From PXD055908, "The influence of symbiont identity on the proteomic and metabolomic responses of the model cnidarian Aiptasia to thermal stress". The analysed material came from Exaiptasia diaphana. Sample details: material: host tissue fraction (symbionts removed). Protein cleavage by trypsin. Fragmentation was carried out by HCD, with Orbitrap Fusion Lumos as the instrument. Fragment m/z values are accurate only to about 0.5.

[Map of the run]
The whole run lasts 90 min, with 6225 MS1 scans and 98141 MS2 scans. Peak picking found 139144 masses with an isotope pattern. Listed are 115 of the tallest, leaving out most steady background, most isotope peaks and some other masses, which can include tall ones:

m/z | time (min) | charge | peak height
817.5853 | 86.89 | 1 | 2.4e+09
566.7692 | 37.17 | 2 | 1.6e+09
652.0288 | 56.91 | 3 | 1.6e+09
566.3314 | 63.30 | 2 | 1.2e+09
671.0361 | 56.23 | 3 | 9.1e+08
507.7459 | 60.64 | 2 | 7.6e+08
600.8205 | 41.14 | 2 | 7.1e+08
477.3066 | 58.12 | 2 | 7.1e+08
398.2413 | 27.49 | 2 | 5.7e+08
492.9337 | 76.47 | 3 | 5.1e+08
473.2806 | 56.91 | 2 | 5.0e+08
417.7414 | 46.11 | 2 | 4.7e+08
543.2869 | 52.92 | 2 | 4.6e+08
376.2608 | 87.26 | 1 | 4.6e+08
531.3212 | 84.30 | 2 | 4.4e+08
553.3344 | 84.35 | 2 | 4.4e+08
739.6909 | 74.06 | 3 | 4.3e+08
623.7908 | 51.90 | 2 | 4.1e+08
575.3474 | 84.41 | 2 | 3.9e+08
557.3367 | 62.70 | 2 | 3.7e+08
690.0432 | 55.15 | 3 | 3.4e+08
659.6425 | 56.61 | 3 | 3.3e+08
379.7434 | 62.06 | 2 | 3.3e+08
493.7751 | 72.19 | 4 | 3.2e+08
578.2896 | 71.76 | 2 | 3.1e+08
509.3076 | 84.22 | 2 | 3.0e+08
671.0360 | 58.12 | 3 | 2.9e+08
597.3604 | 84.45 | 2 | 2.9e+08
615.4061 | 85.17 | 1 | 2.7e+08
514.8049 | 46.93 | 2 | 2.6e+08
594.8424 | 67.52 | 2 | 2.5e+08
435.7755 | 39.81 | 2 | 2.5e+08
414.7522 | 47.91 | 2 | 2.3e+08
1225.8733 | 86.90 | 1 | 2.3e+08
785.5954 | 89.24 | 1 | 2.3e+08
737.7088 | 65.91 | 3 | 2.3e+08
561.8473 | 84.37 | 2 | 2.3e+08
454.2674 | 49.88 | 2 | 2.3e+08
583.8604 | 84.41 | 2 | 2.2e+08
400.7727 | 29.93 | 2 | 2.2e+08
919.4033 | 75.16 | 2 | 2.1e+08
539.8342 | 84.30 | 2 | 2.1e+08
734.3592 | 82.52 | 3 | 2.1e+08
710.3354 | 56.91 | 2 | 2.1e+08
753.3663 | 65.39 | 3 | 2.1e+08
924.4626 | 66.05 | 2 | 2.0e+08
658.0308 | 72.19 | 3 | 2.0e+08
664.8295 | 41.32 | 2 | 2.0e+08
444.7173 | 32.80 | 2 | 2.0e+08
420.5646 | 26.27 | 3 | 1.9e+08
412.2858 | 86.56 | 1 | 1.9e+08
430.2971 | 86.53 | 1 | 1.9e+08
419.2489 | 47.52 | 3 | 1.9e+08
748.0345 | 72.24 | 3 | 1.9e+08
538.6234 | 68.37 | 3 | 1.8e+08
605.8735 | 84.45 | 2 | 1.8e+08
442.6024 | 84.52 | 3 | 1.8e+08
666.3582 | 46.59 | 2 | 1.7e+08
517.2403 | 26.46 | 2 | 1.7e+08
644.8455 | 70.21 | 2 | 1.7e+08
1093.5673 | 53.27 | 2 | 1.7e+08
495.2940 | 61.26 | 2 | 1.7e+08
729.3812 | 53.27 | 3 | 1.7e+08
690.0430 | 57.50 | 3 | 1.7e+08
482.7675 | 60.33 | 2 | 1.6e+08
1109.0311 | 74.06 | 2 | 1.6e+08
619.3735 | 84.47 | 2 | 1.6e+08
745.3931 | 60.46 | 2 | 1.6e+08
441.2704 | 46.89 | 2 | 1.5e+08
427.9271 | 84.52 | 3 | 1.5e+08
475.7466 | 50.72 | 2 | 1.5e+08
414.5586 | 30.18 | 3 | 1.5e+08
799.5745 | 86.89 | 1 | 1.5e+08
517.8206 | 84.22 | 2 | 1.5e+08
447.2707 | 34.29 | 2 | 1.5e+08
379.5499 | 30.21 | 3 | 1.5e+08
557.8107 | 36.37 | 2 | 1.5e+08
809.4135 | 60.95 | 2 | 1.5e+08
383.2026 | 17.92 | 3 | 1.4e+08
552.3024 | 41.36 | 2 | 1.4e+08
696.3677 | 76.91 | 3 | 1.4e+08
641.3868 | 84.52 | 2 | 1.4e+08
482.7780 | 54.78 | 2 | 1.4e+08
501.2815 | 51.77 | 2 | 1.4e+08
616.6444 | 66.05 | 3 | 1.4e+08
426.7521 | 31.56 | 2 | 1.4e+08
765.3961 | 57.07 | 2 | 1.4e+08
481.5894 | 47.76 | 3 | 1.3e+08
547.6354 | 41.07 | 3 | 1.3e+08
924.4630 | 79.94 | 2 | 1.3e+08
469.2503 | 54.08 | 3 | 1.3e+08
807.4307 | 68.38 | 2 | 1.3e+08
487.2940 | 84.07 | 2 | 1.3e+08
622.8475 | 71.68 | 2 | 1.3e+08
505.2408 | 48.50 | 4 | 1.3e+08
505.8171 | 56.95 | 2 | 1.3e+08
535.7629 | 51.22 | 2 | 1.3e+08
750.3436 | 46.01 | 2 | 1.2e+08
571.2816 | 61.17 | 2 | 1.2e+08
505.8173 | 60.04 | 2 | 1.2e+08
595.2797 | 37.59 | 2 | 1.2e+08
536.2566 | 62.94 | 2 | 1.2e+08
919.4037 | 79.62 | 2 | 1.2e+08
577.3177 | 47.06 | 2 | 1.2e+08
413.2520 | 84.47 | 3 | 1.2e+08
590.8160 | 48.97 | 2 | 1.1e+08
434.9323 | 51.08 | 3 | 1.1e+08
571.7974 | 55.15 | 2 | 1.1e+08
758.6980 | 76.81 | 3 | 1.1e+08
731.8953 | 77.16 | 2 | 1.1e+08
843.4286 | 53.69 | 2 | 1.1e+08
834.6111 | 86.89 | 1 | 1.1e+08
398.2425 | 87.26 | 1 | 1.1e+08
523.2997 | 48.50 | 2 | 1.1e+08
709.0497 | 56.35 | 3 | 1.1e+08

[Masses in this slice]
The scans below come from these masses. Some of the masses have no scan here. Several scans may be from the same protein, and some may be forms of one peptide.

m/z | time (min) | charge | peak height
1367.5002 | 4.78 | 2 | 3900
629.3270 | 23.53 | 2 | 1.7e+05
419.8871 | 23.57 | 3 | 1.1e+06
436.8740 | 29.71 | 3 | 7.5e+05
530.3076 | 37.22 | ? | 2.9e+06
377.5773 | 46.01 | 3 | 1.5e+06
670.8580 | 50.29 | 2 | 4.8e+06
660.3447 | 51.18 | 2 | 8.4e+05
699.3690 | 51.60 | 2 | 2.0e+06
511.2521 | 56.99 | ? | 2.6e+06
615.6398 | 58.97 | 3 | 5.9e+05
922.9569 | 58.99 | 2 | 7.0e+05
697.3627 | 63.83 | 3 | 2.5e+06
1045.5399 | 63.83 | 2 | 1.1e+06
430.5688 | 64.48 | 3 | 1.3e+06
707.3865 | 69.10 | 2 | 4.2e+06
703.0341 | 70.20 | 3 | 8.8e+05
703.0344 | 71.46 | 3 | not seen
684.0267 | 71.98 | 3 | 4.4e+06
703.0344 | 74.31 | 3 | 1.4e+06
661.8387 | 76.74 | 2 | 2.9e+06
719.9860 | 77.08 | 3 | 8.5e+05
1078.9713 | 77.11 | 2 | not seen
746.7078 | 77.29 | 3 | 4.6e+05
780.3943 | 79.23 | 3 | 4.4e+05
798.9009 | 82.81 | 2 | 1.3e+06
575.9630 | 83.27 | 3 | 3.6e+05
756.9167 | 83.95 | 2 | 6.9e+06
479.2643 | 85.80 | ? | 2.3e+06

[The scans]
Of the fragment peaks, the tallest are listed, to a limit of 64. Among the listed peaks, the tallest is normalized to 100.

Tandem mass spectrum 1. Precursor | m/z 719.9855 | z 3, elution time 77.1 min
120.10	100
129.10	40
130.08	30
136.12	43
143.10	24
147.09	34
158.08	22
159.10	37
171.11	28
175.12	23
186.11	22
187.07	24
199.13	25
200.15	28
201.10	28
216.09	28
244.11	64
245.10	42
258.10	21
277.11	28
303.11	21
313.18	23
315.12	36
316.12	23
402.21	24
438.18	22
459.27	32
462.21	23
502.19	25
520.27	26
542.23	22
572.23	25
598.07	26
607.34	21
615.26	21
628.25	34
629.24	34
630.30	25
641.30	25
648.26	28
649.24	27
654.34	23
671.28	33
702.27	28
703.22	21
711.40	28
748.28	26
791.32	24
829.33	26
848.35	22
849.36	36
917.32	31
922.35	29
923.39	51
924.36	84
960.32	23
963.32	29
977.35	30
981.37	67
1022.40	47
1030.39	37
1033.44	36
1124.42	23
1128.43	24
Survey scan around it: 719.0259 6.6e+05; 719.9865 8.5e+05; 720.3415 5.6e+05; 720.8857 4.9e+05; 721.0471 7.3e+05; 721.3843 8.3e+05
Marked peaks:
mz,ion
147.09,y1 +K
244.11,y2 +P
315.12,y3 +A
462.21,y4 +F
648.26,y5 +W
848.35,y7 +EA
963.32,y8 +D
849.36,y15++
1022.40,y18++ +ADC[Carbamidomethyl]
186.11,b2 +NA
922.35,b8
129.10,y1-H2O
702.27,y6-NH3
158.08,a2 or y3++
120.10,imm(F)
159.10,imm(W)
Interpretation: NADC[Carbamidomethyl]SLNFGSQDEAWFAPK selected as M+1
ID confidence: high, 99%
Source protein: Uncharacterized protein (A0A913WR30)

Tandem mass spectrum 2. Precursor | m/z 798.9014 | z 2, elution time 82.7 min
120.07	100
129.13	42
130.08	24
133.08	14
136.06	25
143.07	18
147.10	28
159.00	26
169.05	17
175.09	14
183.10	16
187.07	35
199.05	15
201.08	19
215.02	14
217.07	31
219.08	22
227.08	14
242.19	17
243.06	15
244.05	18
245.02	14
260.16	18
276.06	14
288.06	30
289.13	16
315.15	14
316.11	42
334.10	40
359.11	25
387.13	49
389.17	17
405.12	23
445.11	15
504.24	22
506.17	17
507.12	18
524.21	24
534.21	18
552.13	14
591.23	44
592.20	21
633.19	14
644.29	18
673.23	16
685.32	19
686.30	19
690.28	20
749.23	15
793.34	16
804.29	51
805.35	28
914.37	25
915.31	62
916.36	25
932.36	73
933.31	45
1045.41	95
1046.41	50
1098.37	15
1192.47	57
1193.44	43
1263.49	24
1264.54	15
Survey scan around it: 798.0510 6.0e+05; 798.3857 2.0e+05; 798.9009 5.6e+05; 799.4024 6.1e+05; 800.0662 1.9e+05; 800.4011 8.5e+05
Marked peaks:
mz,ion
147.10,y1 +K
260.16,y2 +L
389.17,y3 +E
504.24,y4 +D
591.23,y5 +S
690.28,y6 +V
804.29,y7 +N
932.36,y8 +Q
1045.41,y9 +I
1192.47,y10 +F
1263.49,y11 +A
187.07,b2 +EG
334.10,b3 +F
405.12,b4 +A
552.13,b5 +F
793.34,b7 +IQ
129.13,y1-H2O
242.19,y2-H2O
673.23,y6-NH3
914.37,y8-H2O
169.05,b2-H2O
316.11,b3-H2O
387.13,b4-H2O
534.21,b5-H2O
159.00,a2
524.21,a5
120.07,imm(F)
592.20,y5 isotope
805.35,y7 isotope
933.31,y8 isotope
1046.41,y9 isotope
1193.44,y10 isotope
1264.54,y11 isotope
Interpretation: EGFAFIQNVSDELK
ID confidence: high, 99%
Source protein: Uncharacterized protein (A0A913WR30)

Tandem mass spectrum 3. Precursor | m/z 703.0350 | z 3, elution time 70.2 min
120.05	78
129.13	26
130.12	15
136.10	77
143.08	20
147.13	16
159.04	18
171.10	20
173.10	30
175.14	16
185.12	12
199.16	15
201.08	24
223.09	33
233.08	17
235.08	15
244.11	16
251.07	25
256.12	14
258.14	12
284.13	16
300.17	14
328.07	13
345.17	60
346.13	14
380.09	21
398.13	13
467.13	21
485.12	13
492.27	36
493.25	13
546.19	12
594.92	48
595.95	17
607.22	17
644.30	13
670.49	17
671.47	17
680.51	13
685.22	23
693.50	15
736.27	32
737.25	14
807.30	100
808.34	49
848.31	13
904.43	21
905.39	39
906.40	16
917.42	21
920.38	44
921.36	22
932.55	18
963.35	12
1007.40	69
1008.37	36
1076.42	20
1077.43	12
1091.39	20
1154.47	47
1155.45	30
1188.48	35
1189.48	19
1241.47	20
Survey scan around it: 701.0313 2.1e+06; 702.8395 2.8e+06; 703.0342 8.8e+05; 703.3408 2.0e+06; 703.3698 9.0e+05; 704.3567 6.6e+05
Marked peaks:
mz,ion
175.14,y1 +R
917.42,y9
932.55,y17++
244.11,b2 +DQ
345.17,b3 +T
173.10,b3++
492.27,b4 +F
300.17,y3-NH3
328.07,b3-NH3
546.19,b5-NH3 or y5-NH3
644.30,b11++ or y12++
120.05,imm(F)
493.25,b4 isotope
Interpretation: DQTFAE[Carbamidomethyl]ALKEPGVTFVAAR
ID confidence: very low, 20%
Alternative assignments: DQTFAEALKE[Carbamidomethyl]PGVTFVAAR [very low, 10%]
The peaks do not settle the modification site.
Source protein: Peptidase A1 domain-containing protein (A0A913X5Z5), if the peptide is right

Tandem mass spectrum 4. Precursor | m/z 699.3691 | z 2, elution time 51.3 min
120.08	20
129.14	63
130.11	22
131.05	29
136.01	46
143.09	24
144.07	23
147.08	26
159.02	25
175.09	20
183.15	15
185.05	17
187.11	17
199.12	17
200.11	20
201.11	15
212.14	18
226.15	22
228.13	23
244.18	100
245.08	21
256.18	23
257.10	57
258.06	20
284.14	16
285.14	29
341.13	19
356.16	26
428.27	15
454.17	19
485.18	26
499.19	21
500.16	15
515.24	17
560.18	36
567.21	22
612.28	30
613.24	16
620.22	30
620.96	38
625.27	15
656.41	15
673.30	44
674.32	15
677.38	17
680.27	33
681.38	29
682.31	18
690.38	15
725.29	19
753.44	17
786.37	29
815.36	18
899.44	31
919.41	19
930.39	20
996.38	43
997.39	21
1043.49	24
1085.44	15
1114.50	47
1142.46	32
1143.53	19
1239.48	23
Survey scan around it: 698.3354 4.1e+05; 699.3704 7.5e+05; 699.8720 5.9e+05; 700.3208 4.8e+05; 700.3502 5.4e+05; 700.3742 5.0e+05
Marked peaks:
mz,ion
147.08,y1 +K
244.18,y2 +P
560.18,y6
673.30,y7 +L
786.37,y8 +I
899.44,y9 +L
1085.44,y11 +GE
1142.46,y12 +G
1239.48,y13 +P
159.02,b1 +[Carbamidomethyl]-T
256.18,b2 +P
499.19,b5 +GGE
612.28,b6 +L
725.29,b7 +I
129.14,y1-H2O
226.15,y2-H2O
341.13,y3-H2O
485.18,y5-H2O
131.05,a1
228.13,a2
285.14,a3
690.38,precursor-H2O++
674.32,y7 isotope
1143.53,y12 isotope
Interpretation: [Carbamidomethyl]-TPGGELILGGSDPK
ID confidence: fairly high, 85%
Source protein: Peptidase A1 domain-containing protein (A0A913X5Z5)

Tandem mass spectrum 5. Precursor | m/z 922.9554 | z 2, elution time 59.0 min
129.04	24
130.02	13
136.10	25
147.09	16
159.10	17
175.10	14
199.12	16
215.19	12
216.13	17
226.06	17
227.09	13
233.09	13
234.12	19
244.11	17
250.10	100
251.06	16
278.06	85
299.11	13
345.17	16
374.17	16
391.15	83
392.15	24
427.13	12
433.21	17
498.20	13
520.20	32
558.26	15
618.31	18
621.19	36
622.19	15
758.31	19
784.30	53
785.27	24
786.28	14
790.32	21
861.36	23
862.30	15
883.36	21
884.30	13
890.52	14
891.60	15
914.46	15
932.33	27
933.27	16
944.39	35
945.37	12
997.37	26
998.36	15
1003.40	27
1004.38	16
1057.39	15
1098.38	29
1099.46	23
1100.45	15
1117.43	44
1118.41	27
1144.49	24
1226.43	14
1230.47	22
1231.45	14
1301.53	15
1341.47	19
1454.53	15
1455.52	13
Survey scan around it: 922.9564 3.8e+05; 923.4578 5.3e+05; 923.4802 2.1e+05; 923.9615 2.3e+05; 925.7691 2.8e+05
Marked peaks:
mz,ion
147.09,y1 +K
234.12,y2 +S
433.21,y4 +AQ
520.20,y5 +S
621.19,y6 +T
784.30,y7 +Y
883.36,y8 +V
997.37,y9 +N
1098.38,y10 +T
1226.43,y11 +Q
1341.47,y12 +D
1454.53,y13 +L
278.06,b2 +NY
391.15,b3 +I
129.04,y1-H2O
216.13,y2-H2O
345.17,y3-NH3
374.17,b3-NH3
944.39,b8-H2O
250.10,a2
136.10,imm(Y)
392.15,b3 isotope
622.19,y6 isotope
785.27,y7 isotope
884.30,y8 isotope
998.36,y9 isotope
1099.46,y10 isotope
1455.52,y13 isotope
Interpretation: NYILDQTNVYTSAQSK
ID confidence: high, 99%
Source protein: Uncharacterized protein (A0A913WR30)

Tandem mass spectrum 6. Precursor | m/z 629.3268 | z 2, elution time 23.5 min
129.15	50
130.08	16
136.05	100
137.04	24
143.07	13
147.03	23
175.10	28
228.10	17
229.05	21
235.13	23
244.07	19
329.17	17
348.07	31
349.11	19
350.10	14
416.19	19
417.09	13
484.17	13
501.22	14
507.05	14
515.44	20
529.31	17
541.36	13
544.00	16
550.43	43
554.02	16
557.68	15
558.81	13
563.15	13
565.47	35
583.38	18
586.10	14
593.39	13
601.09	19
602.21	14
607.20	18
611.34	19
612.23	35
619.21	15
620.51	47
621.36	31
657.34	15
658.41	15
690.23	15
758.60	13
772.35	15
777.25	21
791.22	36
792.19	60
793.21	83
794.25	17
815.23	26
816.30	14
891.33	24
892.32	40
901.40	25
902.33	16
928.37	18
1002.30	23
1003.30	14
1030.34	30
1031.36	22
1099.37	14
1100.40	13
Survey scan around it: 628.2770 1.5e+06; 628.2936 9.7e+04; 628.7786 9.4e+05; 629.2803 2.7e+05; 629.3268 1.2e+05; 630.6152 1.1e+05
Marked peaks:
mz,ion
175.10,y1 +R
416.19,y4 +SGP
529.31,y5 +I
657.34,y6 +K
772.35,y7 +D
901.40,y8 +E
1030.34,y9 +E
565.47,y10++ +V
129.15,b2 +GA
228.10,b3 +V
329.17,y3 or a4
601.09,b6 or y11++
620.51,precursor-H2O++
902.33,y8 isotope
1031.36,y9 isotope
Interpretation: GAVEEDKISGPR
ID confidence: high, 99%
Source protein: non-specific serine/threonine protein kinase (A0A913XI92)

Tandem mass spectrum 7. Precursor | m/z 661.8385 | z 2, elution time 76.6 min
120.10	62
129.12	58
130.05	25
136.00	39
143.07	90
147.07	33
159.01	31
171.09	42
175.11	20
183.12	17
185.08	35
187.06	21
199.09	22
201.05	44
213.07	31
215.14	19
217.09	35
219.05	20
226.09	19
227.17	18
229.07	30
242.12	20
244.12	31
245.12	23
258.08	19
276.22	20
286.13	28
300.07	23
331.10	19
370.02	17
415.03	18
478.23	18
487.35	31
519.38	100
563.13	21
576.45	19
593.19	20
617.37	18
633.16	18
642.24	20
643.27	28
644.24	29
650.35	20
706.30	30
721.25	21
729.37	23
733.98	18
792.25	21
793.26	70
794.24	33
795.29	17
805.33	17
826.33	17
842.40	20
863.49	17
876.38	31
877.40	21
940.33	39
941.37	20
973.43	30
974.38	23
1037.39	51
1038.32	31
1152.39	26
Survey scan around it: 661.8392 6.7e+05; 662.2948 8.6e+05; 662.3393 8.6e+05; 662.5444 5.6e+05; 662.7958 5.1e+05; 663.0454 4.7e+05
Marked peaks:
mz,ion
147.07,y1 +K
331.10,y3 +LA
478.23,y4 +M[Oxidation]
593.19,y5 +D
706.30,y6 +L
793.26,y7 +S
940.33,y8 +F
1037.39,y9 +P
519.38,y9++
1152.39,y10 +D
633.16,y11++ +I
171.09,b2 +GI
286.13,b3 +D
617.37,b6 +PFS
129.12,y1-H2O
143.07,a2
258.08,a3
120.10,imm(F)
794.24,y7 isotope
941.37,y8 isotope
1038.32,y9 isotope
Interpretation: GIDPFSLDM[Oxidation]LAK
ID confidence: high, 99%
Source protein: Chaperonin (A0A913X6G3)

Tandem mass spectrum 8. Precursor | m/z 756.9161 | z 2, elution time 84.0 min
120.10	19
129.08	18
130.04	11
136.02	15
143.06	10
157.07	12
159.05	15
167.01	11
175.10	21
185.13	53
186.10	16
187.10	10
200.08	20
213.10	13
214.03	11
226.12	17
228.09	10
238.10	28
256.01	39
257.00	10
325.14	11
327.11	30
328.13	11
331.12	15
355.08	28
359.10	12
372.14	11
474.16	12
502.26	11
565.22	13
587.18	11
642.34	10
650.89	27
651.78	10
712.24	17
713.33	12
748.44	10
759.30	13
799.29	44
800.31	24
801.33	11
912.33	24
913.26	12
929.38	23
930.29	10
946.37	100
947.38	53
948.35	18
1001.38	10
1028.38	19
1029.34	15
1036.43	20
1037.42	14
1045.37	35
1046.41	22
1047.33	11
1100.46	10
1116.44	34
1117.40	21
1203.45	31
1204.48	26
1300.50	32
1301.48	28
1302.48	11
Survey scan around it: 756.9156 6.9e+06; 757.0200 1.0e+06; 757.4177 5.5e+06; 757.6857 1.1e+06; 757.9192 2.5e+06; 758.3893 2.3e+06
Marked peaks:
mz,ion
175.10,y1 +R
565.22,y4 +YLN
712.24,y5 +F
799.29,y6 +S
946.37,y7 +F
1045.37,y8 +V
1116.44,y9 +A
1203.45,y10 +S
1300.50,y11 +P
650.89,y11++
213.10,b2 +LV
157.07,y1-H2O
929.38,y7-NH3
1028.38,y8-NH3
185.13,a2
120.10,imm(F)
136.02,imm(Y)
800.31,y6 isotope
930.29,y7-NH3 isotope
947.38,y7 isotope
1029.34,y8-NH3 isotope
1046.41,y8 isotope
1117.40,y9 isotope
1204.48,y10 isotope
1301.48,y11 isotope
Interpretation: LVPSAVFSFYLNR
ID confidence: high, 99%
Source protein: Peptidase A1 domain-containing protein (A0A913X5Z5)

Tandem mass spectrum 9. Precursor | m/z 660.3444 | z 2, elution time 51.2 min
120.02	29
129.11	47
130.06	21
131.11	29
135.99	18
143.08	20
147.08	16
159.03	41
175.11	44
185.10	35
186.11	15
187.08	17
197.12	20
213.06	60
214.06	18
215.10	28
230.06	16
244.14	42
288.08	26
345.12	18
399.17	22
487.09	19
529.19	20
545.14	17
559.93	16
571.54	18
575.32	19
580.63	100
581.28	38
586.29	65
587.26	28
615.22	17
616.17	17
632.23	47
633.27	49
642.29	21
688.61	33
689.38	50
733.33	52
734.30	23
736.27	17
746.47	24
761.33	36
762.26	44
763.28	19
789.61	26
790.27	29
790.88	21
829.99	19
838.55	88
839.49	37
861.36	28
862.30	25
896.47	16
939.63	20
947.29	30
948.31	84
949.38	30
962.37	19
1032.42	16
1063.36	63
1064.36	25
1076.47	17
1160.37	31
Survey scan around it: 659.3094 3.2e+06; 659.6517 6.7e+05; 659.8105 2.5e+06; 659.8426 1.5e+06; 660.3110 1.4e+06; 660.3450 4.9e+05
Marked peaks:
mz,ion
175.11,y1 +R
288.08,y2 +I
861.36,y7
962.37,y8 +T
1076.47,y9 +N
215.10,a2
586.29,y5 or b5
733.33,y6 or b6
120.02,imm(F)
Interpretation: ELNTQFPNSIR selected as M+1
ID confidence: fairly high, 90%
Source protein: ER membrane protein complex subunit 2 (A0A913Y3T1)

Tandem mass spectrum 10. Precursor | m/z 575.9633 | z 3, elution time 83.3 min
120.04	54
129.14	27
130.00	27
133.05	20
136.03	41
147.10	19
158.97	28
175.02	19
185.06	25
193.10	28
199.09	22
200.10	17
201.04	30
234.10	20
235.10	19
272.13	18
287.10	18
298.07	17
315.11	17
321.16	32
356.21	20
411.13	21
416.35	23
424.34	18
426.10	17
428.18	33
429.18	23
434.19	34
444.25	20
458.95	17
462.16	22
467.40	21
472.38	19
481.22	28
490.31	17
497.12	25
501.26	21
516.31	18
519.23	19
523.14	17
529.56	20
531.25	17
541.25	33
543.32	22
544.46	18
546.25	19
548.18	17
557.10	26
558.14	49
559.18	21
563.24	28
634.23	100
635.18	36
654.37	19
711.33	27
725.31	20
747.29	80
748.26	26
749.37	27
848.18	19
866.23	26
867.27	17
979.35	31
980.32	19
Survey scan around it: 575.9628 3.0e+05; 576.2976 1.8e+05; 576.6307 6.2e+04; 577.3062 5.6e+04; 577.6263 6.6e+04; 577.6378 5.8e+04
Marked peaks:
mz,ion
147.10,y1 +K
234.10,y2 +S
434.19,y4 +LS
563.24,y5 +E
634.23,y6 +A
747.29,y7 +L
175.02,b2++ +[Carbamidomethyl]-YK
866.23,b6
979.35,b7 +L
490.31,b7++
130.00,y1-NH3
481.22,b7-H2O++
193.10,a1
321.16,y3 or a2
136.03,imm(Y)
158.97,imm(W)
635.18,y6 isotope
748.26,y7 isotope
867.27,b6 isotope
980.32,b7 isotope
Interpretation: [Carbamidomethyl]-YKEWDSLLAELSSK
ID confidence: low, 45%
Alternative assignments: YKEWD[Carbamidomethyl]SLLAELSSK [very low, 10%]; YKE[Carbamidomethyl]WDSLLAELSSK [very low, 10%]
The peaks do not settle the modification site.
Source protein: non-specific serine/threonine protein kinase (A0A913XI92), if the peptide is right

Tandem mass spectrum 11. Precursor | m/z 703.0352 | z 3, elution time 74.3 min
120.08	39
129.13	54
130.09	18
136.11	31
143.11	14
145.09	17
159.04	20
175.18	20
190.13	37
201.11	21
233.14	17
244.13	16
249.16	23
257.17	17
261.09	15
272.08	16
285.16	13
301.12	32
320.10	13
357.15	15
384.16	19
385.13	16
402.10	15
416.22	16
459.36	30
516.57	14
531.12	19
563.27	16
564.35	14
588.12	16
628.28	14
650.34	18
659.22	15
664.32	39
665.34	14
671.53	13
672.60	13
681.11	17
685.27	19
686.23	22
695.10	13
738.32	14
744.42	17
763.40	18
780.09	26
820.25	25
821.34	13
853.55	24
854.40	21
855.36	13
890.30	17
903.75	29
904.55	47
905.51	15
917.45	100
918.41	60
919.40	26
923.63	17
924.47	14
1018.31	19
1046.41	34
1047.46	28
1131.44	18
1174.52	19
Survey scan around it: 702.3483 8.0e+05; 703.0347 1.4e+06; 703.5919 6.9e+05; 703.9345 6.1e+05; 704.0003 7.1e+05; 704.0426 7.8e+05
Marked peaks:
mz,ion
175.18,y1 +R
159.04,y3++ +AA
416.22,y4 +V
563.27,y5 +F
664.32,y6 +T
763.40,y7 +V
917.45,y9 +PG
459.36,y9++
1046.41,y10 +E
1174.52,y11 +K
588.12,y11++
744.42,y14++ +EAL
780.09,y15++ +A
853.55,y16++ +F
301.12,b2 +[Carbamidomethyl]-DQ
402.10,b3 +T
384.16,b3-H2O
531.12,b4-H2O or b9++
820.25,b7 or y8
120.08,imm(F)
665.34,y6 isotope
918.41,y9 isotope
1047.46,y10 isotope
Interpretation: [Carbamidomethyl]-DQTFAEALKEPGVTFVAAR
ID confidence: low, 40%
Alternative assignments: D[Carbamidomethyl]QTFAEALKEPGVTFVAAR [very low, 30%]
The peaks do not settle the modification site.
Source protein: Peptidase A1 domain-containing protein (A0A913X5Z5), if the peptide is right

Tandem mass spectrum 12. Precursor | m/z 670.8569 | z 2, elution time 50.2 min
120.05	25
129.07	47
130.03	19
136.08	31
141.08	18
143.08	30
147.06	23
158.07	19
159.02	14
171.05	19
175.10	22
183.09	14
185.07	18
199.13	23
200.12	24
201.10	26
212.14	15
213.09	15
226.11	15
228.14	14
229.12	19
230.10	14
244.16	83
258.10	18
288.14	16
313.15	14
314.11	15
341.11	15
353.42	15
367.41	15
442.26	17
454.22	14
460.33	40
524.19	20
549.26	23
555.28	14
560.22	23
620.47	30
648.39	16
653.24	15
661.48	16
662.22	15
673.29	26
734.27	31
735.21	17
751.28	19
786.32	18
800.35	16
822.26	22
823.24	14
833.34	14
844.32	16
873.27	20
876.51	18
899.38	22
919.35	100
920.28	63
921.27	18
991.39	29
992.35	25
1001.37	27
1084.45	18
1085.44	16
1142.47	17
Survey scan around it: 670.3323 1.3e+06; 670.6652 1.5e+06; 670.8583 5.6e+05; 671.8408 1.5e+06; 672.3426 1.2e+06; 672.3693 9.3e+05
Relative to scan 4, the neutral mass is about 57.02 Da lighter. Recurring here: scan 4's y1, y2, y6, y7, y8, y9 and y12. Moved by the same mass: that scan's b2 to 199.13, b5 to 442.26, b6 to 555.28.
Marked peaks:
mz,ion
147.06,y1 +K
244.16,y2 +P
560.22,y6
673.29,y7 +L
786.32,y8 +I
899.38,y9 +L
1142.47,y12 +GGE
620.47,y13++ +P
199.13,b2 +TP
313.15,b4 +GG
442.26,b5 +E
555.28,b6 +L
129.07,y1-H2O
226.11,y2-H2O
341.11,y3-H2O
171.05,a2
228.14,a3
Interpretation: TPGGELILGGSDPK
ID confidence: high, 99%
Source protein: Peptidase A1 domain-containing protein (A0A913X5Z5)

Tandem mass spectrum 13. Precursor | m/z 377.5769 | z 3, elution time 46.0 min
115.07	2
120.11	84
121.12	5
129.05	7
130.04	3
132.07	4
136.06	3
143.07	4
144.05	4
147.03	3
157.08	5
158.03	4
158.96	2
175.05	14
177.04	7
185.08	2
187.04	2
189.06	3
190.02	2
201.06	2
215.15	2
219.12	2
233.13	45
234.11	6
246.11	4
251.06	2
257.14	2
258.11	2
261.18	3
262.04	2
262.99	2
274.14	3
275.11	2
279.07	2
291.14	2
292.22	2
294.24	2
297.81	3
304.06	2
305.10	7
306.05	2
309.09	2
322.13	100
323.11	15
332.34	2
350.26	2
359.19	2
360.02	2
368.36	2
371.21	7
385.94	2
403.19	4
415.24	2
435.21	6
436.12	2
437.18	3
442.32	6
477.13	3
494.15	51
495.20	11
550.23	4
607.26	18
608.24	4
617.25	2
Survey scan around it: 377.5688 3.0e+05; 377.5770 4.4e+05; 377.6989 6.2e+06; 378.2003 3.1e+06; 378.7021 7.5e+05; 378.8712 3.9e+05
Marked peaks: -
Interpretation: unidentified

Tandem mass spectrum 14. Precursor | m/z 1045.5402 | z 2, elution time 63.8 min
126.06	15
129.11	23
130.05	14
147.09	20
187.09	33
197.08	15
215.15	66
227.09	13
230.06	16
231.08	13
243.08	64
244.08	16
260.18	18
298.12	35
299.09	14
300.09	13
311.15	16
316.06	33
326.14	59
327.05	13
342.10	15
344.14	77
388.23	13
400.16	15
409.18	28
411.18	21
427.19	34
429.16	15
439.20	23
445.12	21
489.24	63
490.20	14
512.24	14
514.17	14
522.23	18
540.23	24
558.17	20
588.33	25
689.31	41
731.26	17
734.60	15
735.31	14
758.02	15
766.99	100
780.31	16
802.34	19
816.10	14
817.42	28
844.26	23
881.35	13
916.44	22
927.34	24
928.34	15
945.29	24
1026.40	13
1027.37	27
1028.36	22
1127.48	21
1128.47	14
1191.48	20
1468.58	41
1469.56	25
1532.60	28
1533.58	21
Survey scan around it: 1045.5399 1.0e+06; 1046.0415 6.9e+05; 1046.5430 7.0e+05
Marked peaks:
mz,ion
147.09,y1 +K
260.18,y2 +I
388.23,y3 +Q
489.24,y4 +T
588.33,y5 +V
689.31,y6 +T
802.34,y7 +L
916.44,y8 +N
1191.48,y10 +M[Oxidation]Q
1532.60,y13 +PED
766.99,y13++
817.42,y14++ +T
243.08,b2 +LE
344.14,b3 +T
558.17,b5 +LT
129.11,y1-H2O
758.02,y13-H2O++
326.14,b3-H2O
439.20,b4-H2O
540.23,b5-H2O
881.35,b8-H2O
215.15,a2
316.06,a3
429.16,a4
490.20,y4 isotope
1533.58,y13 isotope
Interpretation: LETLTPEDM[Oxidation]QNLTVTQIK
ID confidence: high, 99%
Source protein: serine--tRNA ligase (A0A913XSN0)

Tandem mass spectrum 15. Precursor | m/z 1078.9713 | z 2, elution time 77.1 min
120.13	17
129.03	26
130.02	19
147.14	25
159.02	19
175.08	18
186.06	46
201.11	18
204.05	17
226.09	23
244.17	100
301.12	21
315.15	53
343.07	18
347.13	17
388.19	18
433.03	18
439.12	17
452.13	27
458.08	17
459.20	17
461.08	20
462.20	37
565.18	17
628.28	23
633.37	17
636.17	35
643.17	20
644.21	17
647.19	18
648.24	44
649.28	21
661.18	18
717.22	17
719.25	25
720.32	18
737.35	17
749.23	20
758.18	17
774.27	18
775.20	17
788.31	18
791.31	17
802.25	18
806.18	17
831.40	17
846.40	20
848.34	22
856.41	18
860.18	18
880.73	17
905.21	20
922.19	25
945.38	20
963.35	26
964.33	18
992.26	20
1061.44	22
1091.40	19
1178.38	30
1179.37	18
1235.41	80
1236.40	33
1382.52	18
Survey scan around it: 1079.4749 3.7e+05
Marked peaks:
mz,ion
147.14,y1 +K
244.17,y2 +P
315.15,y3 +A
462.20,y4 +F
648.24,y5 +W
719.25,y6 +A
848.34,y7 +E
963.35,y8 +D
1091.40,y9 +Q
1178.38,y10 +S
1235.41,y11 +G
1382.52,y12 +F
186.06,b2 +NA
301.12,b3 +D
461.08,b4 +C[Carbamidomethyl]
661.18,b6 +SL
922.19,b8 +NF
129.03,y1-H2O
226.09,y2-H2O
831.40,y7-NH3
945.38,y8-H2O
643.17,b6-H2O
758.18,b7-NH3
905.21,b8-NH3
433.03,a4
120.13,imm(F)
159.02,imm(W)
649.28,y5 isotope
964.33,y8 isotope
1179.37,y10 isotope
1236.40,y11 isotope
Interpretation: NADC[Carbamidomethyl]SLNFGSQDEAWFAPK
ID confidence: high, 99%
Source protein: Uncharacterized protein (A0A913WR30)

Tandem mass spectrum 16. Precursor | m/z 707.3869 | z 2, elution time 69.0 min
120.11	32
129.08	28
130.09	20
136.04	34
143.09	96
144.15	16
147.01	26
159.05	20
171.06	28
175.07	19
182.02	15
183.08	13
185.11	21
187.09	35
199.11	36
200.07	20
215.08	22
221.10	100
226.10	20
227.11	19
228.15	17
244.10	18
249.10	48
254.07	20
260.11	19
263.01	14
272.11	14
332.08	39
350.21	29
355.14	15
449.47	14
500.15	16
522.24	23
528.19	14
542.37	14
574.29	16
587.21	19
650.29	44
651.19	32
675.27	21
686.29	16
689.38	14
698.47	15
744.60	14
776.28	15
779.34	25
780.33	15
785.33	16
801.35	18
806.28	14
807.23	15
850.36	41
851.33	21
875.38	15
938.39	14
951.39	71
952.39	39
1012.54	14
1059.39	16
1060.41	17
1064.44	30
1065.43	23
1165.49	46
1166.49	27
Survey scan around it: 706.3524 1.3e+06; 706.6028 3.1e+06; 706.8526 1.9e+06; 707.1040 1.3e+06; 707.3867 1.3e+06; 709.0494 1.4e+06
Marked peaks:
mz,ion
147.01,y1 +K
260.11,y2 +L
522.24,y4 +YV
650.29,y5 +Q
779.34,y6 +E
850.36,y7 +A
951.39,y8 +T
1064.44,y9 +L
1165.49,y10 +T
249.10,b2 +TF
350.21,b3 +T
129.08,y1-H2O
332.08,b3-H2O
875.38,b8-NH3
221.10,a2
698.47,precursor-H2O++
120.11,imm(F)
136.04,imm(Y)
780.33,y6 isotope
851.33,y7 isotope
952.39,y8 isotope
1065.43,y9 isotope
1166.49,y10 isotope
Interpretation: TFTLTAEQYVLK
ID confidence: high, 99%
Source protein: Peptidase A1 domain-containing protein (A0A913X5Z5)

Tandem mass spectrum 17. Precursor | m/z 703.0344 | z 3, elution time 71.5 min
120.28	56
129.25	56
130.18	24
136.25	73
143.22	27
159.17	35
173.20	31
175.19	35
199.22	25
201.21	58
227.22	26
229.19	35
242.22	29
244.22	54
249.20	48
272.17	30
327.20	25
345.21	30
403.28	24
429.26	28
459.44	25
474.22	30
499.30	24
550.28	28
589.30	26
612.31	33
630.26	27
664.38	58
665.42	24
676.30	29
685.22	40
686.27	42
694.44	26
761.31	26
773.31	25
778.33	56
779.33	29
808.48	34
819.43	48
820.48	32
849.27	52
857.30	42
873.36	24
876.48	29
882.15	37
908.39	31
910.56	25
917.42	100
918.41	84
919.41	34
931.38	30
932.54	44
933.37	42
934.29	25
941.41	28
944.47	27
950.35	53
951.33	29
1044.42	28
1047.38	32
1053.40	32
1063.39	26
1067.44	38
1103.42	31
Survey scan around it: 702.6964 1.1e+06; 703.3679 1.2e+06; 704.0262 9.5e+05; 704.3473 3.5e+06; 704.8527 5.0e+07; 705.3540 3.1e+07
Marked peaks:
mz,ion
175.19,y1 +R
159.17,y3++ +AA
664.38,y6 +TFV
917.42,y9 +PGV
459.44,y9++
1103.42,y10 +E[Carbamidomethyl]
808.48,y15++
882.15,y16++ +F
932.54,y17++ +T
244.22,b2 +DQ
345.21,b3 +T
876.48,b8
931.38,b17++
227.22,b2-NH3
327.20,b3-H2O
474.22,b4-H2O
773.31,y14++ or b14++
120.28,imm(F)
665.42,y6 isotope
Interpretation: DQTFAEALKE[Carbamidomethyl]PGVTFVAAR
ID confidence: low, 55%
Alternative assignments: DQTFAE[Carbamidomethyl]ALKEPGVTFVAAR [very low, 15%]
The peaks do not settle the modification site.
Source protein: Peptidase A1 domain-containing protein (A0A913X5Z5), if the peptide is right

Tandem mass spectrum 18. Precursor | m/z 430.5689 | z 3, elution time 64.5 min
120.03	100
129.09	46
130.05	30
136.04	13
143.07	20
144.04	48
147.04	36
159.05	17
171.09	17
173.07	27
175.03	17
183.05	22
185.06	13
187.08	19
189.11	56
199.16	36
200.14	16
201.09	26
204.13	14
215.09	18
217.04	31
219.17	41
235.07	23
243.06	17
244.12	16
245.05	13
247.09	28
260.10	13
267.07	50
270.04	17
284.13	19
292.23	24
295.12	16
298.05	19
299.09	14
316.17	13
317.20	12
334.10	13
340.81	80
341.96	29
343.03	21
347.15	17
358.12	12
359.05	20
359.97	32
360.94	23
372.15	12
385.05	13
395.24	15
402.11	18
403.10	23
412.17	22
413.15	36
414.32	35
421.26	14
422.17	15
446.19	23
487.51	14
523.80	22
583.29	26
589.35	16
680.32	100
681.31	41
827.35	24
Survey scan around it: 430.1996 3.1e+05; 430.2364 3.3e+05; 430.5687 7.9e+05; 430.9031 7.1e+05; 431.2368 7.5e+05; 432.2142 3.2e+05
Marked peaks:
mz,ion
147.04,y1 +K
260.10,y2 +I
347.15,y3 +S
446.19,y4 +V
583.29,y5 +H
292.23,y5++
680.32,y6 +P
340.81,y6++
827.35,y7 +F
217.04,b2 +DT
316.17,b3 +V
129.09,y1-H2O
243.06,y2-NH3
298.05,b3-H2O
189.11,a2
120.03,imm(F)
681.31,y6 isotope
Interpretation: DTVFFPHVSIK
ID confidence: high, 99%
Source protein: Uncharacterized protein (A0A913WR30)

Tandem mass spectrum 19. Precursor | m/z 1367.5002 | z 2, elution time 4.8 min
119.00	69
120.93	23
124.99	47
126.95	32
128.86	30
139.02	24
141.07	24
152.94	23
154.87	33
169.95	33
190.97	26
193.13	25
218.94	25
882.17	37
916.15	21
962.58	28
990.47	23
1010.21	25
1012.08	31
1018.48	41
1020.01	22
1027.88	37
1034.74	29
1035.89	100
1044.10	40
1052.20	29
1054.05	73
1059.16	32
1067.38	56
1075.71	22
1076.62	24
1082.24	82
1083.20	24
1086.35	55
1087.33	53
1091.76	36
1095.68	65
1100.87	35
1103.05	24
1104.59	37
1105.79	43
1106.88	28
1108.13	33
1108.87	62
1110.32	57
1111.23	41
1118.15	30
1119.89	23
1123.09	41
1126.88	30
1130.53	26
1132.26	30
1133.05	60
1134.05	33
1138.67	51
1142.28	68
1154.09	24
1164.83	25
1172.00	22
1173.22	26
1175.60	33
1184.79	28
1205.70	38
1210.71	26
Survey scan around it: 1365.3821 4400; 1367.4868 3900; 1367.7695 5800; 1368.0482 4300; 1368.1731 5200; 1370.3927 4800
Marked peaks: -
Interpretation: unknown

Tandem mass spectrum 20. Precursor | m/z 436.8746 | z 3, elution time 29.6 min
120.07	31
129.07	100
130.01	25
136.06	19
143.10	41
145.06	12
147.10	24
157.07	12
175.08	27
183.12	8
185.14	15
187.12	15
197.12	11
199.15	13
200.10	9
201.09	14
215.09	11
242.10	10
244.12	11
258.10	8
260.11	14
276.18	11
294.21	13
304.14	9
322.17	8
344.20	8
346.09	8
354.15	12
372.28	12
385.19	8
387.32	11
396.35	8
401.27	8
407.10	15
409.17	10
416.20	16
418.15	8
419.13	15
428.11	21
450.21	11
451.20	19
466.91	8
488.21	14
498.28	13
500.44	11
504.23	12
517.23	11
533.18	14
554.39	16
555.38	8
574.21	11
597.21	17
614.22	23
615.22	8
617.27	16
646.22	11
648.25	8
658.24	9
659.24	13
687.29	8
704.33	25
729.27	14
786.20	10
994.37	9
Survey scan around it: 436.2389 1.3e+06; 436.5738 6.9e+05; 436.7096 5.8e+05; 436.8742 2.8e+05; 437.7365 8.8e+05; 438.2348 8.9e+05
Marked peaks:
mz,ion
147.10,y1 +K
276.18,y2 +E
407.10,y3 +M
498.28,y8++
199.15,b1 +[Acetyl]-R
428.11,b3 +DN
687.29,b5 +C[Carbamidomethyl]V
344.20,b5++
129.07,y1-H2O
258.10,y2-H2O
517.23,b8++ or y4-H2O
Interpretation: [Acetyl]-RDNC[Carbamidomethyl]VSKMEK
ID confidence: fairly high, 95%
Source protein: EGF-like domain-containing protein (A0A913YRF7)

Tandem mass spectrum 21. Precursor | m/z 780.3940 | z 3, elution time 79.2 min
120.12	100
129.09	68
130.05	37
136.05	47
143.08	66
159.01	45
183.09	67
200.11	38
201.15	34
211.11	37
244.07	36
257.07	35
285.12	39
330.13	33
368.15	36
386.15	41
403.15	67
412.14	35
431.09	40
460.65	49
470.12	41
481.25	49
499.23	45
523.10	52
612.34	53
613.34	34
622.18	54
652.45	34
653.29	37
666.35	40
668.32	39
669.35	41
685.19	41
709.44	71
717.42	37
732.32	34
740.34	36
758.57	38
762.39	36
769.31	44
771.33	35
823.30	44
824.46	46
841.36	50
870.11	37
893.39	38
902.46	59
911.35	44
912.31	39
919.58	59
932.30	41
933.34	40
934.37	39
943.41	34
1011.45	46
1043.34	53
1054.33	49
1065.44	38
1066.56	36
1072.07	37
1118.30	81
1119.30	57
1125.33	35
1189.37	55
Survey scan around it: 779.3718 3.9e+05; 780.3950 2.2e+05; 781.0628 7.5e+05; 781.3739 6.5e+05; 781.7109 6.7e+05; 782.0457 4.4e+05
Marked peaks:
mz,ion
523.10,y4
622.18,y5 +V
769.31,y6 +M[Oxidation]
932.30,y7 +Y
1118.30,y9 +GE
1189.37,y10 +A
285.12,b2 +[Carbamidomethyl]-LN
386.15,b3 +T
499.23,b4 +L
612.34,b5 +I
669.35,b6 +G
740.34,b7 +A
841.36,b8 +T
257.07,a2
136.05,imm(Y)
1119.30,y9 isotope
Interpretation: [Carbamidomethyl]-LNTLIGATPLVAGEYM[Oxidation]VDC[Carbamidomethyl]TK
ID confidence: medium, 75%
Source protein: Peptidase A1 domain-containing protein (A0A913X5Z5), if the peptide is right

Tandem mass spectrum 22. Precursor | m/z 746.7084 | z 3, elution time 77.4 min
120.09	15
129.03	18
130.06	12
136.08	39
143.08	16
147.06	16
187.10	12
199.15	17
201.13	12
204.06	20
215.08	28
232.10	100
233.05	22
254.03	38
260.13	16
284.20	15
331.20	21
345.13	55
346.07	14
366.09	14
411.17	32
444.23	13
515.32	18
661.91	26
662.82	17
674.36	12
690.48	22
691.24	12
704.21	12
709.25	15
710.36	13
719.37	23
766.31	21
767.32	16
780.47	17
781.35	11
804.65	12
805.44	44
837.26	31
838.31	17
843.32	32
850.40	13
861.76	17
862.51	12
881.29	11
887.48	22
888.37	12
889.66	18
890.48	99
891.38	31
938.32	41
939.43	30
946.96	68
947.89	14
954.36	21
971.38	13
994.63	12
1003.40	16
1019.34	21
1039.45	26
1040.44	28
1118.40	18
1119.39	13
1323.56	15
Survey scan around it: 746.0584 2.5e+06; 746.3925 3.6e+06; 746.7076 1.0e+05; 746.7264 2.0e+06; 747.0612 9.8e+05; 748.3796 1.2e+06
Marked peaks:
mz,ion
147.06,y1 +K
704.21,y5
890.48,y7 +AD
1019.34,y8 +E
1118.40,y9 +V
780.47,y13++
837.26,y14++ +L
887.48,y15++ +T
994.63,y17++ +DV
366.09,b3 +YSD
129.03,y1-H2O
136.08,imm(Y)
891.38,y7 isotope
1119.39,y9 isotope
Interpretation: YSDVTLVDQVVEADSQWRK
ID confidence: high, 99%
Source protein: serine--tRNA ligase (A0A913XSN0)

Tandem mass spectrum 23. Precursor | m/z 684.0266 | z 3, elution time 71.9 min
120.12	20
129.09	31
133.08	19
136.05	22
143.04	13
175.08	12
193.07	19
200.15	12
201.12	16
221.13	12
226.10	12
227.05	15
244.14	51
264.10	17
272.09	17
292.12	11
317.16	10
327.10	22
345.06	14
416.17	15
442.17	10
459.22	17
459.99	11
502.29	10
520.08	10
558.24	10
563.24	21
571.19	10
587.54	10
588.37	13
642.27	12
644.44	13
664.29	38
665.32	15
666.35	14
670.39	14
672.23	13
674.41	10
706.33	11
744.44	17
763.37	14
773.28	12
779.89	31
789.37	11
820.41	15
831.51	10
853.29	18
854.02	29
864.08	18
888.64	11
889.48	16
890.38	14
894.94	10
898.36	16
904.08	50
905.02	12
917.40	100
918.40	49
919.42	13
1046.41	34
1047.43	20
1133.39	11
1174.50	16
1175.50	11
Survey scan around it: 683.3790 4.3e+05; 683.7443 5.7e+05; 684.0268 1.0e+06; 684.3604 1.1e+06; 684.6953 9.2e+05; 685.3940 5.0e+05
Marked peaks:
mz,ion
175.08,y1 +R
317.16,y3 +AA
416.17,y4 +V
664.29,y6 +TF
763.37,y7 +V
820.41,y8 +G
917.40,y9 +P
459.22,y9++
1046.41,y10 +E
1174.50,y11 +K
779.89,y15++
853.29,y16++ +F
904.08,y17++ +T
244.14,b2 +DQ
345.06,b3 +T
1133.39,b10
226.10,b2-H2O
227.05,b2-NH3
327.10,b3-H2O
558.24,b10-H2O++
563.24,y5 or b5
644.44,y12++ or b12++
744.44,y14++ or b14++
120.12,imm(F)
665.32,y6 isotope
918.40,y9 isotope
1047.43,y10 isotope
1175.50,y11 isotope
Interpretation: DQTFAEALKEPGVTFVAAR
ID confidence: high, 99%
Source protein: Peptidase A1 domain-containing protein (A0A913X5Z5)

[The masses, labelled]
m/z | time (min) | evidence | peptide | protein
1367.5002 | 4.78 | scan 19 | unlabelled | -
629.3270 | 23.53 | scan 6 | GAVEEDKISGPR | non-specific serine/threonine protein kinase (A0A913XI92)
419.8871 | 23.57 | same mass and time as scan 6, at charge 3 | GAVEEDKISGPR | non-specific serine/threonine protein kinase (A0A913XI92)
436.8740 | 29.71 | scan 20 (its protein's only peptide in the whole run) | [Acetyl]-RDNC[Carbamidomethyl]VSKMEK | EGF-like domain-containing protein (A0A913YRF7) (rests on one peptide)
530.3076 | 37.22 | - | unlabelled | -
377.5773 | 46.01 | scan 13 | unlabelled | -
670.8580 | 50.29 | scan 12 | TPGGELILGGSDPK | Peptidase A1 domain-containing protein (A0A913X5Z5)
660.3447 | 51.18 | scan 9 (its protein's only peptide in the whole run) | ELNTQFPNSIR selected as M+1 | ER membrane protein complex subunit 2 (A0A913Y3T1) (rests on one peptide)
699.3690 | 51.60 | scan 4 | [Carbamidomethyl]-TPGGELILGGSDPK | Peptidase A1 domain-containing protein (A0A913X5Z5)
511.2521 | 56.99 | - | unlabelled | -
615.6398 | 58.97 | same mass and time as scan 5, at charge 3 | NYILDQTNVYTSAQSK | Uncharacterized protein (A0A913WR30)
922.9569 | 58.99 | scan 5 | NYILDQTNVYTSAQSK | Uncharacterized protein (A0A913WR30)
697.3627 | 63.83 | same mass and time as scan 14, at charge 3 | LETLTPEDM[Oxidation]QNLTVTQIK | serine--tRNA ligase (A0A913XSN0)
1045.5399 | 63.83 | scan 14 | LETLTPEDM[Oxidation]QNLTVTQIK | serine--tRNA ligase (A0A913XSN0)
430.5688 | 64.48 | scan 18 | DTVFFPHVSIK | Uncharacterized protein (A0A913WR30)
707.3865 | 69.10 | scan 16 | TFTLTAEQYVLK | Peptidase A1 domain-containing protein (A0A913X5Z5)
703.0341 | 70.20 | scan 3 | DQTFAE[Carbamidomethyl]ALKEPGVTFVAAR (only a guess) | Peptidase A1 domain-containing protein (A0A913X5Z5), if the peptide is right
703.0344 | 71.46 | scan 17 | DQTFAEALKE[Carbamidomethyl]PGVTFVAAR (uncertain) | Peptidase A1 domain-containing protein (A0A913X5Z5), if the peptide is right
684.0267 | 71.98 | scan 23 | DQTFAEALKEPGVTFVAAR | Peptidase A1 domain-containing protein (A0A913X5Z5)
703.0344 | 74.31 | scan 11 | [Carbamidomethyl]-DQTFAEALKEPGVTFVAAR (only a guess) | Peptidase A1 domain-containing protein (A0A913X5Z5), if the peptide is right
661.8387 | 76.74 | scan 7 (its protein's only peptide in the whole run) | GIDPFSLDM[Oxidation]LAK | Chaperonin (A0A913X6G3) (rests on one peptide)
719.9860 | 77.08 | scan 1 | NADC[Carbamidomethyl]SLNFGSQDEAWFAPK selected as M+1 | Uncharacterized protein (A0A913WR30)
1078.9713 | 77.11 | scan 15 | NADC[Carbamidomethyl]SLNFGSQDEAWFAPK | Uncharacterized protein (A0A913WR30)
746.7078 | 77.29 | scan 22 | YSDVTLVDQVVEADSQWRK | serine--tRNA ligase (A0A913XSN0)
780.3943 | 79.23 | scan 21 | [Carbamidomethyl]-LNTLIGATPLVAGEYM[Oxidation]VDC[Carbamidomethyl]TK (uncertain) | Peptidase A1 domain-containing protein (A0A913X5Z5), if the peptide is right
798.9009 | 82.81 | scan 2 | EGFAFIQNVSDELK | Uncharacterized protein (A0A913WR30)
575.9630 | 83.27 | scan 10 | [Carbamidomethyl]-YKEWDSLLAELSSK (only a guess) | non-specific serine/threonine protein kinase (A0A913XI92), if the peptide is right
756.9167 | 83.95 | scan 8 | LVPSAVFSFYLNR | Peptidase A1 domain-containing protein (A0A913X5Z5)
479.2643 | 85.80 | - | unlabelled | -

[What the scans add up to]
- Scans 1, 2, 5, 15 and 18: 4 peptides of Uncharacterized protein (A0A913WR30). These scans cover residues 369-412 and 504-519 of its 799 residues.
- Scans 4, 8, 12, 16 and 23: 4 peptides of Peptidase A1 domain-containing protein (A0A913X5Z5). These scans cover residues 158-176, 205-217, 222-235 and 327-338 of its 391 residues. Scans 3, 11, 17 and 21 may belong here too.
- Scans 14 and 22: 2 peptides of serine--tRNA ligase (A0A913XSN0). These scans cover residues 58-76 and 119-136 of its 541 residues.